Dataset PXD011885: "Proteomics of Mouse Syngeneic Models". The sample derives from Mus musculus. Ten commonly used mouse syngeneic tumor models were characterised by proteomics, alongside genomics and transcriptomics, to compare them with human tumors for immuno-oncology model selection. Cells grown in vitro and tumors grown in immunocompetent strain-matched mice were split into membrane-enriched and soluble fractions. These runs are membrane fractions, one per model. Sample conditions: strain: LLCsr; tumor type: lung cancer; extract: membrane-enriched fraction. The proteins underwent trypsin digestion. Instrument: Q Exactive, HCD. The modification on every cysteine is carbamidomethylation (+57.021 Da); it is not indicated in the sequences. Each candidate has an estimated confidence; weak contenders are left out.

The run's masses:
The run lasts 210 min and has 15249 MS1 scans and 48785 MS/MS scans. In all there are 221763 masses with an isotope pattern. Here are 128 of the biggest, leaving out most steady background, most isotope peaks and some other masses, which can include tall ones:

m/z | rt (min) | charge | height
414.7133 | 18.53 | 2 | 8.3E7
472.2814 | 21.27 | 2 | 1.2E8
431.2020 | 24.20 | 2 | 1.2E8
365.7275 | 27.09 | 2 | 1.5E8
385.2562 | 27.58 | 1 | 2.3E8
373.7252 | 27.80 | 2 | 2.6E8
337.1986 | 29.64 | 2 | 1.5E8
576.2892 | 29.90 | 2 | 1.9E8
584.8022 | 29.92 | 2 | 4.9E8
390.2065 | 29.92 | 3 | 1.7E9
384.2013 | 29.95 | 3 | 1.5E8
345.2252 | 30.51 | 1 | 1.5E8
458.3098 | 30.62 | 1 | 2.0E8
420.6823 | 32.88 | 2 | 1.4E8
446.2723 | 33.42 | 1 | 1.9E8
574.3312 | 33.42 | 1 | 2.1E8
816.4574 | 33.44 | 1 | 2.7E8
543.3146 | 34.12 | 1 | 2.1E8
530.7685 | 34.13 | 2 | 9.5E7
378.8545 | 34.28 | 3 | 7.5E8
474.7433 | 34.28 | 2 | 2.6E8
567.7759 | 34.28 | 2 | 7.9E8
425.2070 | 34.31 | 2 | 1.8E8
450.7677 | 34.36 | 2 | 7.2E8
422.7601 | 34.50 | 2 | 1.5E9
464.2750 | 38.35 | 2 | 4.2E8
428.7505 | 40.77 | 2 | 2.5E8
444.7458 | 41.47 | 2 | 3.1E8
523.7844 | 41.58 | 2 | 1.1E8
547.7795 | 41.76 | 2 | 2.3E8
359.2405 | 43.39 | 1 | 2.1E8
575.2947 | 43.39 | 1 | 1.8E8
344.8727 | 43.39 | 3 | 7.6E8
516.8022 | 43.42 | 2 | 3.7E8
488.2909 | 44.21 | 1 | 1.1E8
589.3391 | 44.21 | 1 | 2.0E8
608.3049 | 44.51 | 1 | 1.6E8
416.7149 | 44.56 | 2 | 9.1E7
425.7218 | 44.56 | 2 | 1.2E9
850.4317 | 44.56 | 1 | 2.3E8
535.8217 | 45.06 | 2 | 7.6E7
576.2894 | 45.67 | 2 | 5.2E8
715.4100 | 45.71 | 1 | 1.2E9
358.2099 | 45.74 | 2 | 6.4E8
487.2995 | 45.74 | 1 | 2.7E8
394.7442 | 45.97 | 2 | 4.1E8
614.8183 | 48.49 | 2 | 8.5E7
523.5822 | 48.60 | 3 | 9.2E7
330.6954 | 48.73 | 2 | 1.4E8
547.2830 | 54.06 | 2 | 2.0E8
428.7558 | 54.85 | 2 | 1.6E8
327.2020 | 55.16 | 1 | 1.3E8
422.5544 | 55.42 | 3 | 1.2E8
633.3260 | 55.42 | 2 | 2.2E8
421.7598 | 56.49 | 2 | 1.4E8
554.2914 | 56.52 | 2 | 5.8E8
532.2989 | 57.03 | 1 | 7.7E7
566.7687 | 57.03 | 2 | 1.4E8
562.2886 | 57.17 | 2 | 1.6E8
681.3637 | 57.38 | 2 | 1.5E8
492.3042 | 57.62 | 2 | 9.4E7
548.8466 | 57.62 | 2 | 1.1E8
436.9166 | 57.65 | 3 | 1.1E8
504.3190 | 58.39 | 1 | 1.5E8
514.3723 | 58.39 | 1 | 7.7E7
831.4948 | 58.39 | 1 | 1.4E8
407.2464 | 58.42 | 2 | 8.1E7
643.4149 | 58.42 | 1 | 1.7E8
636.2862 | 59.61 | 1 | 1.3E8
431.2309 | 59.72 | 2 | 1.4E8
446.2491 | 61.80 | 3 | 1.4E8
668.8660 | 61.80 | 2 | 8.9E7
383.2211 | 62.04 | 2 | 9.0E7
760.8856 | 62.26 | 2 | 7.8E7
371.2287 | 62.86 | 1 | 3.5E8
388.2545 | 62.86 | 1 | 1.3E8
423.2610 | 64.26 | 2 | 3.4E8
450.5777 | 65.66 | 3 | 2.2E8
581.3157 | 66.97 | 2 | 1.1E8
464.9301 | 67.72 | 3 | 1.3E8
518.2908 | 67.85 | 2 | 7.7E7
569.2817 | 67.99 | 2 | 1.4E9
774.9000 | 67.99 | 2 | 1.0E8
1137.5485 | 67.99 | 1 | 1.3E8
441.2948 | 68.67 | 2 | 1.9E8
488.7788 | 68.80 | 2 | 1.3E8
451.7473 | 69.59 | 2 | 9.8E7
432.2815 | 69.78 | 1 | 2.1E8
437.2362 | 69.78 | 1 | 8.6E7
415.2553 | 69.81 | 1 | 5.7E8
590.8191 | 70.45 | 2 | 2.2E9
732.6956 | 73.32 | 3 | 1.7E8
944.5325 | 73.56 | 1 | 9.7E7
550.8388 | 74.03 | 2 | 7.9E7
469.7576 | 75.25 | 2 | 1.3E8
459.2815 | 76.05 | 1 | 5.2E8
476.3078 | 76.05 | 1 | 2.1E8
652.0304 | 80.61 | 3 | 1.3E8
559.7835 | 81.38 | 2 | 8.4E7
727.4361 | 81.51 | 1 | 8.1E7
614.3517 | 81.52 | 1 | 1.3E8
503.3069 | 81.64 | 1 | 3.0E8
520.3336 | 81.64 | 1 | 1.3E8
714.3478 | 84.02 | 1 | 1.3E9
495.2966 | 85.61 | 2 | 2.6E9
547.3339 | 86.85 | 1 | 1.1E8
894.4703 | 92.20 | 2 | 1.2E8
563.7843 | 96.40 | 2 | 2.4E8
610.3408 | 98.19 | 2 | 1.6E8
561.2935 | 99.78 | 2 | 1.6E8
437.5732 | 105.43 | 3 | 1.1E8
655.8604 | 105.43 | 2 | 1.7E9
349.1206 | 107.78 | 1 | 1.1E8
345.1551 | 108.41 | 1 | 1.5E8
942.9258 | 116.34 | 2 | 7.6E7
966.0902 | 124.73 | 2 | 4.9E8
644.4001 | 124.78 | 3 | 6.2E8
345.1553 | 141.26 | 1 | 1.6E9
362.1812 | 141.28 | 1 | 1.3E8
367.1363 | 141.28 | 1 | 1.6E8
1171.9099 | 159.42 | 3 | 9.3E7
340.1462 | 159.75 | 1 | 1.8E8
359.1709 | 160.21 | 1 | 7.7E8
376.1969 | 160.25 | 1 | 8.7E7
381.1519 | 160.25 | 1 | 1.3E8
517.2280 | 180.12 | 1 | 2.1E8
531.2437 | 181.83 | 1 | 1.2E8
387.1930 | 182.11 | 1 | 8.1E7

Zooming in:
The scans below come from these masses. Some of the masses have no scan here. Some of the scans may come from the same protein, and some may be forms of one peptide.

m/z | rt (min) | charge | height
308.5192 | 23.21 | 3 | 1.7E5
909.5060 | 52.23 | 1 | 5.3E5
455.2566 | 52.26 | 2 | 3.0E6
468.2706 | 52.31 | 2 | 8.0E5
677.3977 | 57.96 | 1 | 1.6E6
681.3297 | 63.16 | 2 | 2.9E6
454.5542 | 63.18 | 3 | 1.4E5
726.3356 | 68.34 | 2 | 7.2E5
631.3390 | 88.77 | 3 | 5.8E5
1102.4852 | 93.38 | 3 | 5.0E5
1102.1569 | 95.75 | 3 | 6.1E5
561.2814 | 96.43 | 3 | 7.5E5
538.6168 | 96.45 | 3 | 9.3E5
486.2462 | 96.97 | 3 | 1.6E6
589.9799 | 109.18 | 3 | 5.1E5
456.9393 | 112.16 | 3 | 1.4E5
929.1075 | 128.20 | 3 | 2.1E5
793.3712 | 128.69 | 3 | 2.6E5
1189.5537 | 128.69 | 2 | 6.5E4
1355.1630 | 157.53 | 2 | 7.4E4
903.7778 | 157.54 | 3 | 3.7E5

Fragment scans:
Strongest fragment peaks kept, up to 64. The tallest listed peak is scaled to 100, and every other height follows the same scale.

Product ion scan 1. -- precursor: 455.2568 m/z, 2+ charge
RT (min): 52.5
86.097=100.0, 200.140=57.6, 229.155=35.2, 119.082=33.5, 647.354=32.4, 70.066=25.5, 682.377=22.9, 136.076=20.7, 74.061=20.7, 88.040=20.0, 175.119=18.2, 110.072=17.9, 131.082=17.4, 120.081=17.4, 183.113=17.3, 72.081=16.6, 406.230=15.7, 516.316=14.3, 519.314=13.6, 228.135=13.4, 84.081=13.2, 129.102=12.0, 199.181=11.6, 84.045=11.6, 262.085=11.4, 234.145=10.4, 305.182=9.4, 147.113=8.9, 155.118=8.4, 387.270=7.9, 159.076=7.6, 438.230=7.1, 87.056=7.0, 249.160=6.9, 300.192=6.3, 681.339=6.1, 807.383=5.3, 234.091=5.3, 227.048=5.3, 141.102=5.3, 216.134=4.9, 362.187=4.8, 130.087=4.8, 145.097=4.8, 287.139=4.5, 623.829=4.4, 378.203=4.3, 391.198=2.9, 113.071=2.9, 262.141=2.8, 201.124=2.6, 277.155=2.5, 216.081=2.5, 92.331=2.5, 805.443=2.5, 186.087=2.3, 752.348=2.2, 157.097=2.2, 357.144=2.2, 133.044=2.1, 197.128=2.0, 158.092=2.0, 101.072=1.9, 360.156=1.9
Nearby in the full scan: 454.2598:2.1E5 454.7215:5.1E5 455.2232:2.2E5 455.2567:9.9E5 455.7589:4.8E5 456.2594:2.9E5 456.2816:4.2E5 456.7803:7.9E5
Peptide matches: {"NLYLTASK": "99%"}
From: Ras-related protein Rab-34 (Rab34, Q64008)
Labelled peaks:
  74.061 imm(T)
  84.081 imm(K-NH3)
  86.097 imm(L/I)
  87.056 a1+
  129.102 y1-H2O+
  130.087 y1-NH3+
  136.076 imm(Y)
  147.113 y1+
  200.140 a2+
  216.134 y2-H2O+
  228.135 b2+
  234.145 y2+
  305.182 y3+
  378.203 internal YLT
  391.198 b3+
  406.230 y4+
  519.314 y5+
  682.377 y6+

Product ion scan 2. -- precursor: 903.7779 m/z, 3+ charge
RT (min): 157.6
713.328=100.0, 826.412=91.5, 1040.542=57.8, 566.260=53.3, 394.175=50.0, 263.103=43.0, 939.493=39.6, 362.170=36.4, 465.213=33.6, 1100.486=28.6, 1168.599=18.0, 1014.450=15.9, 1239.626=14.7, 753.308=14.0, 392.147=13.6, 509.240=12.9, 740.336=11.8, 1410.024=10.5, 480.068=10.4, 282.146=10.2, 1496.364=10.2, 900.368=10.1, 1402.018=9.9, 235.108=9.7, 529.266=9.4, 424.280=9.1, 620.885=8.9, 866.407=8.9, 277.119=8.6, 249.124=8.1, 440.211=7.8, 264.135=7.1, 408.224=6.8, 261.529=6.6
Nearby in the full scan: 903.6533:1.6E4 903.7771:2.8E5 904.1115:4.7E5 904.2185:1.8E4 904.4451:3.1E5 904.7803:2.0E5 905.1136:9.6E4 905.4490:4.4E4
Peptide matches: {"FDVFEDFISPTTAAQTLLFTACSK": "99%"}
From: Importin-7 (Ipo7, Q9EPL8)
Labelled peaks:
  235.108 a2+
  249.124 internal FT
  263.103 b2+
  277.119 internal FE
  362.170 b3+
  392.147 internal FED
  394.175 y3+
  465.213 y4+
  509.240 b4+
  566.260 y5+
  713.328 y6+
  753.308 b6+
  826.412 y7+
  900.368 b7+
  939.493 y8+
  1040.542 y9+
  1100.486 b9+
  1168.599 y10+
  1239.626 y11+

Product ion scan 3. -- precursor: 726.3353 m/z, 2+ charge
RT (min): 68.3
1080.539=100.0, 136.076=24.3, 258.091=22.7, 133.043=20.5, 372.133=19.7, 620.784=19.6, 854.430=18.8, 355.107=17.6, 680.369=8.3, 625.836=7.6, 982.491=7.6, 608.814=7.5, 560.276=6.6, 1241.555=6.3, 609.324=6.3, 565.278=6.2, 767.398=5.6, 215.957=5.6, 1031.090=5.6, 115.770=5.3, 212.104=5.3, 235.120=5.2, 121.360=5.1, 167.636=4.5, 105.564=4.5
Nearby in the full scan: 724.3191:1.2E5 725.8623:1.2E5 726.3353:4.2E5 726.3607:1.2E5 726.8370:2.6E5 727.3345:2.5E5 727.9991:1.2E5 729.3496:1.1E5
Peptide matches: {"NPCPESSASFLSR": "99%"}
From: Multidrug resistance-associated protein 1 (Abcc1, O35379)
Labelled peaks:
  133.043 imm(C(cam))
  212.104 b2+
  258.091 internal PC
  355.107 b3-NH3+
  372.133 b3+
  609.324 y5+
  620.784 y11++
  680.369 y6+
  767.398 y7+
  854.430 y8+
  1080.539 y10+

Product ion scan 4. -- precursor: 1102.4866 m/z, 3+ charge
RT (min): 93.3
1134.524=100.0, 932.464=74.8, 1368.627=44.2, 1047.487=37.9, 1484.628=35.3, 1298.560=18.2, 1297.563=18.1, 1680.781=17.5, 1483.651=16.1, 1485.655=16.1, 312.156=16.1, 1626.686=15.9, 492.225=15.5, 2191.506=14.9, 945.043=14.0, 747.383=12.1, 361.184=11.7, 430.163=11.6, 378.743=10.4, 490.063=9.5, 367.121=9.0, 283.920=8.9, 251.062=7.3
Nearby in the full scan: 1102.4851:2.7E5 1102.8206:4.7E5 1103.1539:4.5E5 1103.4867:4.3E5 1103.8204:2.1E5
Peptide matches: {"EEGNPVASMGHSEAETPVDAYSN[+0.9840]GQAALMGER": "90%"}
From: Sodium/myo-inositol cotransporter (Slc5a3, Q9JKZ2)
Labelled peaks:
  312.156 internal PVD
  361.184 y3+
  430.163 b4+
  492.225 y4+
  747.383 y7+
  932.464 y9+
  1047.487 y10+
  1134.524 y11+
  1368.627 y13+
  1483.651 y14+
  1626.686 b16+

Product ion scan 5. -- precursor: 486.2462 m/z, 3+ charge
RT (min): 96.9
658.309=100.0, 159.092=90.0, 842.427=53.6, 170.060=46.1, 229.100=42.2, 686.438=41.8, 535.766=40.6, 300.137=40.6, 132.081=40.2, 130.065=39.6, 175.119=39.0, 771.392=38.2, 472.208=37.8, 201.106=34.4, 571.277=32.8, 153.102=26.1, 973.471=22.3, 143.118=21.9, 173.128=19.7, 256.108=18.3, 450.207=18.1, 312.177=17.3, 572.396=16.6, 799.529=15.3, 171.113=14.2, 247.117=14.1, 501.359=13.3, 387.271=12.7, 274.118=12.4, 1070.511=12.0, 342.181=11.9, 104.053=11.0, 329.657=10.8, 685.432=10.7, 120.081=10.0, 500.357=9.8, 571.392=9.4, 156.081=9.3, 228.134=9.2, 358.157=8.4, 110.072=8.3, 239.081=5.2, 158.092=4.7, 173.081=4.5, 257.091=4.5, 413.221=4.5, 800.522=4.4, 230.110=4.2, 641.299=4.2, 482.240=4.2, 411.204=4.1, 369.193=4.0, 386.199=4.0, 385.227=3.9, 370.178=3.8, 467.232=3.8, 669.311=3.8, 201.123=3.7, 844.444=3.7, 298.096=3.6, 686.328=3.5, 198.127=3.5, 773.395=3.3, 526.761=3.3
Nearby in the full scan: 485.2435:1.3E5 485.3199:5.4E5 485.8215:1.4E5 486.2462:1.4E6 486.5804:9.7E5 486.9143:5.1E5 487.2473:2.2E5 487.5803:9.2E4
Peptide matches: {"WSLPMALSVCHR": "99%"}
From: Succinate dehydrogenase cytochrome b560 subunit, mitochondrial (Sdhc, Q9CZB0)
Labelled peaks:
  104.053 imm(M)
  110.072 imm(H)
  158.092 y1-NH3+
  159.092 imm(W)
  173.128 internal SL-CO
  175.119 y1+
  201.106 internal PM-CO
  201.123 internal SL
  229.100 internal PM
  256.108 b2-H2O+
  274.118 b2+
  298.096 internal CH
  300.137 internal PMA
  312.177 y2+
  329.657 y5++
  369.193 b3-H2O+
  386.199 y6++
  413.221 internal LPMA
  472.208 y3+
  526.761 y9-H2O++
  535.766 y9++
  571.277 y4+
  658.309 y5+
  686.328 b6+
  771.392 y6+
  842.427 y7+
  973.471 y8+
  1070.511 y9+
Likely also present: GLLNAIVIR, charge 2, m/z 484.82; its peaks: b2+ 171.113, y3+ 387.271, y4+ 500.357, y5+ 571.392, y6+ 685.432

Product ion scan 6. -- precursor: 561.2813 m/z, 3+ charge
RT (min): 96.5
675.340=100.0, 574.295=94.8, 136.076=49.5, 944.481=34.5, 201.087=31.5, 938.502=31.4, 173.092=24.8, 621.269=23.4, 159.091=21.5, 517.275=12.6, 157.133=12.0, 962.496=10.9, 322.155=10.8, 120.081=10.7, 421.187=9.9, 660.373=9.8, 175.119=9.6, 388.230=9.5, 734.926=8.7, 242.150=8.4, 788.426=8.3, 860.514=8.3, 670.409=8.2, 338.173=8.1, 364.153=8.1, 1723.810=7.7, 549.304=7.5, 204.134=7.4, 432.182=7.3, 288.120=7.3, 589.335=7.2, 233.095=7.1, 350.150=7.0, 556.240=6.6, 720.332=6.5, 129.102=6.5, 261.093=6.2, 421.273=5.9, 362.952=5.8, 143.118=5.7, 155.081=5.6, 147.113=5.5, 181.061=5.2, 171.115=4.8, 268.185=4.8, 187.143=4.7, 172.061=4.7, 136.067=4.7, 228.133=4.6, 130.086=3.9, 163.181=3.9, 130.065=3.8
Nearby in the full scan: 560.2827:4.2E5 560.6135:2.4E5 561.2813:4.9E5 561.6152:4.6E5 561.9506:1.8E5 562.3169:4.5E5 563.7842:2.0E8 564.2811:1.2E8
Peptide matches: {"AEYWAVSSLTGENVR": "99%"}
From: Ras-related protein Rab-34 (Rab34, Q64008)
Labelled peaks:
  136.076 imm(Y)
  143.118 internal AV-CO
  159.091 imm(W)
  171.115 internal AV
  173.092 a2+
  175.119 y1+
  201.087 b2+
  288.120 internal TGE
  322.155 internal YW-CO
  338.173 y6++
  350.150 internal YW
  364.153 b3+
  388.230 y3+
  421.187 internal YWA
  517.275 y4+
  574.295 y5+
  621.269 b5+
  675.340 y6+
  720.332 b6+
  788.426 y7+
  944.481 y9-H2O+
  962.496 y9+

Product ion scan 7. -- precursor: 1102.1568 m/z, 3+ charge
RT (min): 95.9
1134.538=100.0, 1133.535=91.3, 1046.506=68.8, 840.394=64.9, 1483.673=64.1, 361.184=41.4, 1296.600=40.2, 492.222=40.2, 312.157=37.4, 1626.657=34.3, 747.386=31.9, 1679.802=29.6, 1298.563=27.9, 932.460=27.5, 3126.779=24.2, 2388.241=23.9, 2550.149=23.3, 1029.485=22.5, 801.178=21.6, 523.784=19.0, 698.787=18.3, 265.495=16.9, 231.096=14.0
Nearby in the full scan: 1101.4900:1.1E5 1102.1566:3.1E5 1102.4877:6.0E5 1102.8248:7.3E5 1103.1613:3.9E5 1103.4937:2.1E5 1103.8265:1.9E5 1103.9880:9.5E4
Compared with scan 4, the neutral mass is about 0.99 Da lighter. Shared peaks include that scan's b16+, y3+, y4+, y7+ and y9+. Moved by the same mass: scan 4's y10+ to 1046.506, y11+ to 1133.535.
Peptide matches: {"EEGNPVASMGHSEAETPVDAYSNGQAALMGER": "90%"}
From: Sodium/myo-inositol cotransporter (Slc5a3, Q9JKZ2)
Labelled peaks:
  231.096 a2+
  312.157 internal PVD
  361.184 y3+
  492.222 y4+
  698.787 b14++
  747.386 y7+
  932.460 y9+
  1029.485 y10-NH3+
  1046.506 y10+
  1133.535 y11+
  1134.538 y11+ isotope
  1296.600 y12+
  1626.657 b16+

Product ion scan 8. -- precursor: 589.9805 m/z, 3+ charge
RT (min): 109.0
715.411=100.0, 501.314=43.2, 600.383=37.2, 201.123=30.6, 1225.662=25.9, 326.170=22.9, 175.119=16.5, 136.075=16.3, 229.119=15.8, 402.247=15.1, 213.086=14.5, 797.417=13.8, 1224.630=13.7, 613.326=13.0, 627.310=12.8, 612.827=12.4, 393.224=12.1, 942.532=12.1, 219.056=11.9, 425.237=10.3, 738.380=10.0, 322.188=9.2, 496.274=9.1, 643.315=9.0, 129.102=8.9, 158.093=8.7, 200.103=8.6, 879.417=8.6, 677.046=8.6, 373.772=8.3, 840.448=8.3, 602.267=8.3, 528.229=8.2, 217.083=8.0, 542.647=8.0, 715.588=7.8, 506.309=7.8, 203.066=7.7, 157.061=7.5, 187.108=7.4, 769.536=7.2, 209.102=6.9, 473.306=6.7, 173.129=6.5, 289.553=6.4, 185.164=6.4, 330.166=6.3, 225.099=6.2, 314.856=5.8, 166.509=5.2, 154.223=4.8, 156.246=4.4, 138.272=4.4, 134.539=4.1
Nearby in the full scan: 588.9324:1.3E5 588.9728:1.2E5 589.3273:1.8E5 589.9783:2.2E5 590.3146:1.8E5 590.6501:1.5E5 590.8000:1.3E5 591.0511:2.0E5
Peptide matches: {"SDPDLVAQNIDVVLNR": "99%"}
From: Nuclear RNA export factor 1 (Nxf1, Q99JX7)
Labelled peaks:
  158.093 y1-NH3+
  175.119 y1+
  203.066 b2+
  326.170 internal PDL
  402.247 y3+
  425.237 internal PDLV
  496.274 internal PDLVA
  501.314 y4+
  528.229 b5+
  600.383 y5+
  715.411 y6+
  942.532 y8+

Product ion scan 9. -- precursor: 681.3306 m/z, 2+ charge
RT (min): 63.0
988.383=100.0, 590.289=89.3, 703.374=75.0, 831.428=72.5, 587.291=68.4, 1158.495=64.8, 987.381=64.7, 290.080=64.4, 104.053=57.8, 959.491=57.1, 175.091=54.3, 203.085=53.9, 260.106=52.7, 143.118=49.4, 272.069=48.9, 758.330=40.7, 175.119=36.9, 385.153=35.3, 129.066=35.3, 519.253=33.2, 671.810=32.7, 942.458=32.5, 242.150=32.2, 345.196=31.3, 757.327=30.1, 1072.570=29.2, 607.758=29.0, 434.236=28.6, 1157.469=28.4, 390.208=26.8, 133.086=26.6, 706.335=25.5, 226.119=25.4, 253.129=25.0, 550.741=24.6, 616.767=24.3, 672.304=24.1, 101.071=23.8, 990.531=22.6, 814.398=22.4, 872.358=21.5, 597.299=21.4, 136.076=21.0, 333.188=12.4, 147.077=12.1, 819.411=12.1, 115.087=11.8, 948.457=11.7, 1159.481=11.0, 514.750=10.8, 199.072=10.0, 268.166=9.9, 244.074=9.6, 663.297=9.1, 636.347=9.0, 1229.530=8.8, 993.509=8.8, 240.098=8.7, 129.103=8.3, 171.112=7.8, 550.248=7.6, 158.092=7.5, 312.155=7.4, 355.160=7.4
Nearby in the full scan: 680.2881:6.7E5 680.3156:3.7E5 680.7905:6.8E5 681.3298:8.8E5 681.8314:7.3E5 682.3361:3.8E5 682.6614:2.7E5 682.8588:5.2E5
Peptide matches: {"ECIQQLAENTR": "99%"}
From: Serine palmitoyltransferase 2 (Sptlc2, P97363)
Labelled peaks:
  101.071 imm(Q)
  158.092 y1-NH3+
  175.119 y1+
  272.069 b2-H2O+
  290.080 b2+
  385.153 b3-H2O+
  390.208 y3+
  519.253 y4+
  590.289 y5+
  703.374 y6+
  814.398 y7-NH3+
  831.428 y7+
  942.458 y8-NH3+
  959.491 y8+
  1072.570 y9+

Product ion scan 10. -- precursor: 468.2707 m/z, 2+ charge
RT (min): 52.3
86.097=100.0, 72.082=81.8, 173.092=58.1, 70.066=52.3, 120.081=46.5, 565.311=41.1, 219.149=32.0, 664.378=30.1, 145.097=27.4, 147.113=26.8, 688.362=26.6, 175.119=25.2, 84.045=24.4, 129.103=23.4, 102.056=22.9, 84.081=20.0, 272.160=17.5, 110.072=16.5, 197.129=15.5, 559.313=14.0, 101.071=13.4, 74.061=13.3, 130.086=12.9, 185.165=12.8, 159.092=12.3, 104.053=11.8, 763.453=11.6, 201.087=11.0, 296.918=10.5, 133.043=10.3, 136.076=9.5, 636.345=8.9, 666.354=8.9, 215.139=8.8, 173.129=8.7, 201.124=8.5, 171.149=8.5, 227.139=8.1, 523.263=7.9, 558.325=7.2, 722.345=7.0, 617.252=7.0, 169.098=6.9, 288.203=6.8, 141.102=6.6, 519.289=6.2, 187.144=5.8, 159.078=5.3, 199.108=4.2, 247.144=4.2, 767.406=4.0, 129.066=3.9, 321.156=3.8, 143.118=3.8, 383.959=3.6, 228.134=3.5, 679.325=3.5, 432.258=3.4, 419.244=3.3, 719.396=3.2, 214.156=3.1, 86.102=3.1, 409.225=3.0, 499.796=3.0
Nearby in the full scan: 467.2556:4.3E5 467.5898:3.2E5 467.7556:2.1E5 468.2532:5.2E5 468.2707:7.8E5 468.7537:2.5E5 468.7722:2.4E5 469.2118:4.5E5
Peptide matches: {"TAVVGAVYR": "99%"}
From: Multidrug resistance-associated protein 1 (Abcc1, O35379)
Labelled peaks:
  72.082 imm(V)
  74.061 a1+
  136.076 imm(Y)
  145.097 a2+
  173.092 b2+
  175.119 y1+
  228.134 internal VGA
  272.160 b3+
  321.156 y2-NH3+
  419.244 y3-H2O+
  565.311 y5+
  664.378 y6+
  763.453 y7+

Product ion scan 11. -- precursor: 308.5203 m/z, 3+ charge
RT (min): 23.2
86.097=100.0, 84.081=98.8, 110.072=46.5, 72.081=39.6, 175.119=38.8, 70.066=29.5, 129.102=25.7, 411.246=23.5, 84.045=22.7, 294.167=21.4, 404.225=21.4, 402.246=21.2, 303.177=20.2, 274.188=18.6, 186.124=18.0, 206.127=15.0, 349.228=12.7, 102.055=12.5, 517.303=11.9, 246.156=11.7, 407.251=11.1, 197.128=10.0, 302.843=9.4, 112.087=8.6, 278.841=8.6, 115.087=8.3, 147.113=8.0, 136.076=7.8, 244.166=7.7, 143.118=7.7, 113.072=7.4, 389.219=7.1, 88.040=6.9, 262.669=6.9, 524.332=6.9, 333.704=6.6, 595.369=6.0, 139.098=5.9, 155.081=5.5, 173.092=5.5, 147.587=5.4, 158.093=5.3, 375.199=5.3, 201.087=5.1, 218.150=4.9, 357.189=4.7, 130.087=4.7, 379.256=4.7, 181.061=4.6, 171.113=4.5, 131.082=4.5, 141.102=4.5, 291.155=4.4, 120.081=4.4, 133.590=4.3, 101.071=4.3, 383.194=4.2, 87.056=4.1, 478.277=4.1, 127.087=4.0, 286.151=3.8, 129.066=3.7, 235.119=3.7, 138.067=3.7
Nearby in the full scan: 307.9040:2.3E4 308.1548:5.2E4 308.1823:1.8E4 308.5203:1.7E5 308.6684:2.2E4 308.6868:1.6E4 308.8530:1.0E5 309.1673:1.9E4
Peptide matches: {"KEAALHVR": "99%"}
From: Ras-related protein Rab-34 (Rab34, Q64008)
Labelled peaks:
  72.081 imm(V)
  84.045 imm(E-H2O)
  84.081 imm(K-NH3)
  86.097 imm(L/I)
  102.055 imm(E)
  110.072 imm(H)
  112.087 imm(R-NH3)
  158.093 y1-NH3+
  175.119 y1+
  206.127 y3++
  262.669 y4++
  274.188 y2+
  302.843 precursor-NH3+++
  333.704 y6++
  383.194 b4-NH3+
  389.219 y7-H2O++
  411.246 y3+
  524.332 y4+
  595.369 y5+

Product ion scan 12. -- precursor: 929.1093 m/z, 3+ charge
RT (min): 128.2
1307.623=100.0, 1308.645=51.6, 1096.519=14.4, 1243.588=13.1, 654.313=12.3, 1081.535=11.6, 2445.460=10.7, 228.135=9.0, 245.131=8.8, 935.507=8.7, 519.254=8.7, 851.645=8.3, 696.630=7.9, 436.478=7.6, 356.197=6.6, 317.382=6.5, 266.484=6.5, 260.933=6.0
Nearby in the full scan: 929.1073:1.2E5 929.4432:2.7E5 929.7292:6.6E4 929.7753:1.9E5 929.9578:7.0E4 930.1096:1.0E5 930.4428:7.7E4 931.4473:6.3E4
Peptide matches: {"VQQYPFTEDQEIPETDWEVYLR": "60%"}
From: Replication factor C subunit 3 (Rfc3, Q8R323), if the peptide is right
Labelled peaks:
  228.135 b2+
  356.197 b3+
  519.254 b4+
  654.313 y10++
  1081.535 y8+
  1307.623 y10+

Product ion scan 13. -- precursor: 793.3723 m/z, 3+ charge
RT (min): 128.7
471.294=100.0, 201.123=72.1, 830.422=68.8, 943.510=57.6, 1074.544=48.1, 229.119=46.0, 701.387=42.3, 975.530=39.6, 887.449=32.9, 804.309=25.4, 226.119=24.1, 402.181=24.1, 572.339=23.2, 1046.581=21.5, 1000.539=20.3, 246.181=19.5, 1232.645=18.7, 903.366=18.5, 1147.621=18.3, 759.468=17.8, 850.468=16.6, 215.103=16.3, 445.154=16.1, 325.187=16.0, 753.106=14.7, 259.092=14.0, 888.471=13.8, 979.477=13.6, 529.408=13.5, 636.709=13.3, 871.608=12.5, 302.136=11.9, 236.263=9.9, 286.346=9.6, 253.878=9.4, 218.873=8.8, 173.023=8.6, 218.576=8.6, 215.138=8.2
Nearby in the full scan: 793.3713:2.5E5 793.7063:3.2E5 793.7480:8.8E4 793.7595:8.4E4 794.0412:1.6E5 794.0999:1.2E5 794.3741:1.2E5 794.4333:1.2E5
Peptide matches: {"DLMDEEAVCLQMLEETPQVK": "99%"}
From: Sodium/myo-inositol cotransporter (Slc5a3, Q9JKZ2)
Labelled peaks:
  201.123 a2+
  226.119 internal PQ
  229.119 b2+
  246.181 y2+
  259.092 internal EE
  325.187 internal PQV
  402.181 internal CLQ
  445.154 internal DEEA
  471.294 y4+
  572.339 y5+
  701.387 y6+
  804.309 b7+
  830.422 y7+
  903.366 b8+
  943.510 y8+
  1074.544 y9+

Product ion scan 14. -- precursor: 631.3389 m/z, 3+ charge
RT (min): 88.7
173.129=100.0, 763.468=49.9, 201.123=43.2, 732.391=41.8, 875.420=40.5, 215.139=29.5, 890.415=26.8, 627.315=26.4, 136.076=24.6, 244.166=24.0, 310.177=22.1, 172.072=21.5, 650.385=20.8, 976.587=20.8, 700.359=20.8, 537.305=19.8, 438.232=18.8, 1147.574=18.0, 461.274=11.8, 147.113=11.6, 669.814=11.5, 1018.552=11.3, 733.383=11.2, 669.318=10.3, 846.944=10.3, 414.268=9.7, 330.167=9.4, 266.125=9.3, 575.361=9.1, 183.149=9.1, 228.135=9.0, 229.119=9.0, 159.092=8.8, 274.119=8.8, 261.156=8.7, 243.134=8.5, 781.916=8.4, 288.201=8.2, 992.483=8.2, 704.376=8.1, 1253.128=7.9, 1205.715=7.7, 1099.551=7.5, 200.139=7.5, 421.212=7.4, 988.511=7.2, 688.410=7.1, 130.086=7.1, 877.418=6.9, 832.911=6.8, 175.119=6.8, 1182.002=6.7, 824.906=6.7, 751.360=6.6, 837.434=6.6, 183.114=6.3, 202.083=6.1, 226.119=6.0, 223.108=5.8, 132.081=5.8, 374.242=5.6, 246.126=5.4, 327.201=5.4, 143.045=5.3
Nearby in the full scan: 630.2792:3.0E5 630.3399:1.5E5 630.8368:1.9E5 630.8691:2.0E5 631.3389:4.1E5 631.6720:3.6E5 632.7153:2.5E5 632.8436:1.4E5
Peptide matches: {"TVEVPIHQLPASMDNLK": "99%"}
From: Transmembrane protein with metallophosphoesterase domain (Tmppe, D3Z286)
Labelled peaks:
  130.086 y1-NH3+
  147.113 y1+
  173.129 a2+
  183.114 b2-H2O+
  201.123 b2+
  330.167 b3+
  374.242 y3+
  627.315 y11++
  732.391 y13++
  751.360 b14-NH3++
  781.916 y14++
  837.434 y15-H2O++
  875.420 y8+
  988.511 y9+
  1099.551 y10-NH3+

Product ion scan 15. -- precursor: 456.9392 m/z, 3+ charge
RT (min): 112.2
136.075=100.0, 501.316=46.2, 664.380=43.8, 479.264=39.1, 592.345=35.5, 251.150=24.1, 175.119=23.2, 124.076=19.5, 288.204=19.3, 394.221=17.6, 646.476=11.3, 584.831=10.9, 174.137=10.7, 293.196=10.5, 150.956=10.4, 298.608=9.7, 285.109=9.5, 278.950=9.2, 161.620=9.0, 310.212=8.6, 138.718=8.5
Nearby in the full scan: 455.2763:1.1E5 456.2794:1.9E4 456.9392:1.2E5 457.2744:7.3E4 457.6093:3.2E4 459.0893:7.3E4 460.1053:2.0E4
Peptide matches: {"LHLDLLYNVLR": "99%"}
From: Multidrug resistance-associated protein 1 (Abcc1, O35379)
Labelled peaks:
  136.075 imm(Y)
  175.119 y1+
  251.150 b2+
  288.204 y2+
  479.264 b4+
  501.316 y4+
  592.345 b5+
  664.380 y5+

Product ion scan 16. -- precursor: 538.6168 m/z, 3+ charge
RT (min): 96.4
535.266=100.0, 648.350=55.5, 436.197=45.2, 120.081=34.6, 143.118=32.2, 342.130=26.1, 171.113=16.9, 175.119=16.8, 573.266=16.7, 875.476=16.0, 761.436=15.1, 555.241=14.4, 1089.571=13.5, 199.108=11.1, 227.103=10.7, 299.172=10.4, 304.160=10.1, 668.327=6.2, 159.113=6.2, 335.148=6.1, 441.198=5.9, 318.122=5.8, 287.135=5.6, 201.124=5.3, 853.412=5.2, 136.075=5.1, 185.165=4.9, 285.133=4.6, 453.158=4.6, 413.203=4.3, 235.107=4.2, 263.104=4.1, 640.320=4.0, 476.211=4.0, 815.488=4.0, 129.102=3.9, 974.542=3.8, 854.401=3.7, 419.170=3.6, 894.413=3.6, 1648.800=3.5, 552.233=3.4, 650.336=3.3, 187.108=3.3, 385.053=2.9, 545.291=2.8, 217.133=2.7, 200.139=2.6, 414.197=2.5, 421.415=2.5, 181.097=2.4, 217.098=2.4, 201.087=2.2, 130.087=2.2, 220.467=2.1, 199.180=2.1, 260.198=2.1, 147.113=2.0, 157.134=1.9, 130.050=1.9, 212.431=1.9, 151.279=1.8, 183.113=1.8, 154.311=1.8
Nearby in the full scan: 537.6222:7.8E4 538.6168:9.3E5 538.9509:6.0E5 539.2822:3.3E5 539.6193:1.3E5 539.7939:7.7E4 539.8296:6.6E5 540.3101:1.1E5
Peptide matches: {"GLQPEDVNLLVTCR": "99%"}
From: Sodium/myo-inositol cotransporter (Slc5a3, Q9JKZ2)
Labelled peaks:
  143.118 a2+
  171.113 b2+
  175.119 y1+
  183.113 internal VT-H2O
  199.108 internal PE-CO
  201.124 internal VT
  227.103 internal PE
  299.172 b3+
  318.122 y2-NH3+
  335.148 y2+
  342.130 internal PED
  419.170 y3-NH3+
  436.197 y3+
  441.198 internal PEDV
  535.266 y4+
  545.291 y9++
  555.241 internal PEDVN
  648.350 y5+
  668.327 internal PEDVNL
  761.436 y6+
  853.412 b8+
  875.476 y7+
  974.542 y8+
  1089.571 y9+

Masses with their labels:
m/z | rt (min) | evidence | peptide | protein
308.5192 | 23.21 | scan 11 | KEAALHVR | Rab34
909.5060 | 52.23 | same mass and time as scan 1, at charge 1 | NLYLTASK | Rab34
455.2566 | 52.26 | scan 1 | NLYLTASK | Rab34
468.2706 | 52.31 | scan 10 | TAVVGAVYR | Abcc1
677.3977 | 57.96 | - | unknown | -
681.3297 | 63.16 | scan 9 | ECIQQLAENTR | Sptlc2
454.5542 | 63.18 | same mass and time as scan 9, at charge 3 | ECIQQLAENTR | Sptlc2
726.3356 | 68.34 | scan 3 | NPCPESSASFLSR | Abcc1
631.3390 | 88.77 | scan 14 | TVEVPIHQLPASMDNLK | Tmppe
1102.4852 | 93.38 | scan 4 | EEGNPVASMGHSEAETPVDAYSN[+0.9840]GQAALMGER | Slc5a3
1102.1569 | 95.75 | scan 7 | EEGNPVASMGHSEAETPVDAYSNGQAALMGER | Slc5a3
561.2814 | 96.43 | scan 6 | AEYWAVSSLTGENVR | Rab34
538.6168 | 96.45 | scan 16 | GLQPEDVNLLVTCR | Slc5a3
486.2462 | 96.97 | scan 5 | WSLPMALSVCHR | Sdhc
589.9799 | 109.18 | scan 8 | SDPDLVAQNIDVVLNR | Nxf1
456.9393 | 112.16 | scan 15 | LHLDLLYNVLR | Abcc1
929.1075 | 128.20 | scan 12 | VQQYPFTEDQEIPETDWEVYLR (uncertain) | Rfc3, if the peptide is right
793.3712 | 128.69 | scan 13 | DLMDEEAVCLQMLEETPQVK | Slc5a3
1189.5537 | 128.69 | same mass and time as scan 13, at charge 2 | DLMDEEAVCLQMLEETPQVK | Slc5a3
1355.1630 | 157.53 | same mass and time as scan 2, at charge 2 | FDVFEDFISPTTAAQTLLFTACSK | Ipo7
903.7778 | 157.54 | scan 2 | FDVFEDFISPTTAAQTLLFTACSK | Ipo7

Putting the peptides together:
- Scans 1, 6 and 11: 3 peptides of Ras-related protein Rab-34 (Rab34, Q64008). These scans cover residues 22-29, 192-206 and 245-252 of its 259 residues.
- Scans 3, 10 and 15: 3 peptides of Multidrug resistance-associated protein 1 (Abcc1, O35379). These scans cover residues 206-218, 398-406 and 1045-1055 of its 1528 residues.
- Scans 4, 7, 13 and 16: 3 peptides of Sodium/myo-inositol cotransporter (Slc5a3, Q9JKZ2). These scans cover residues 597-642 and 676-695 of its 718 residues.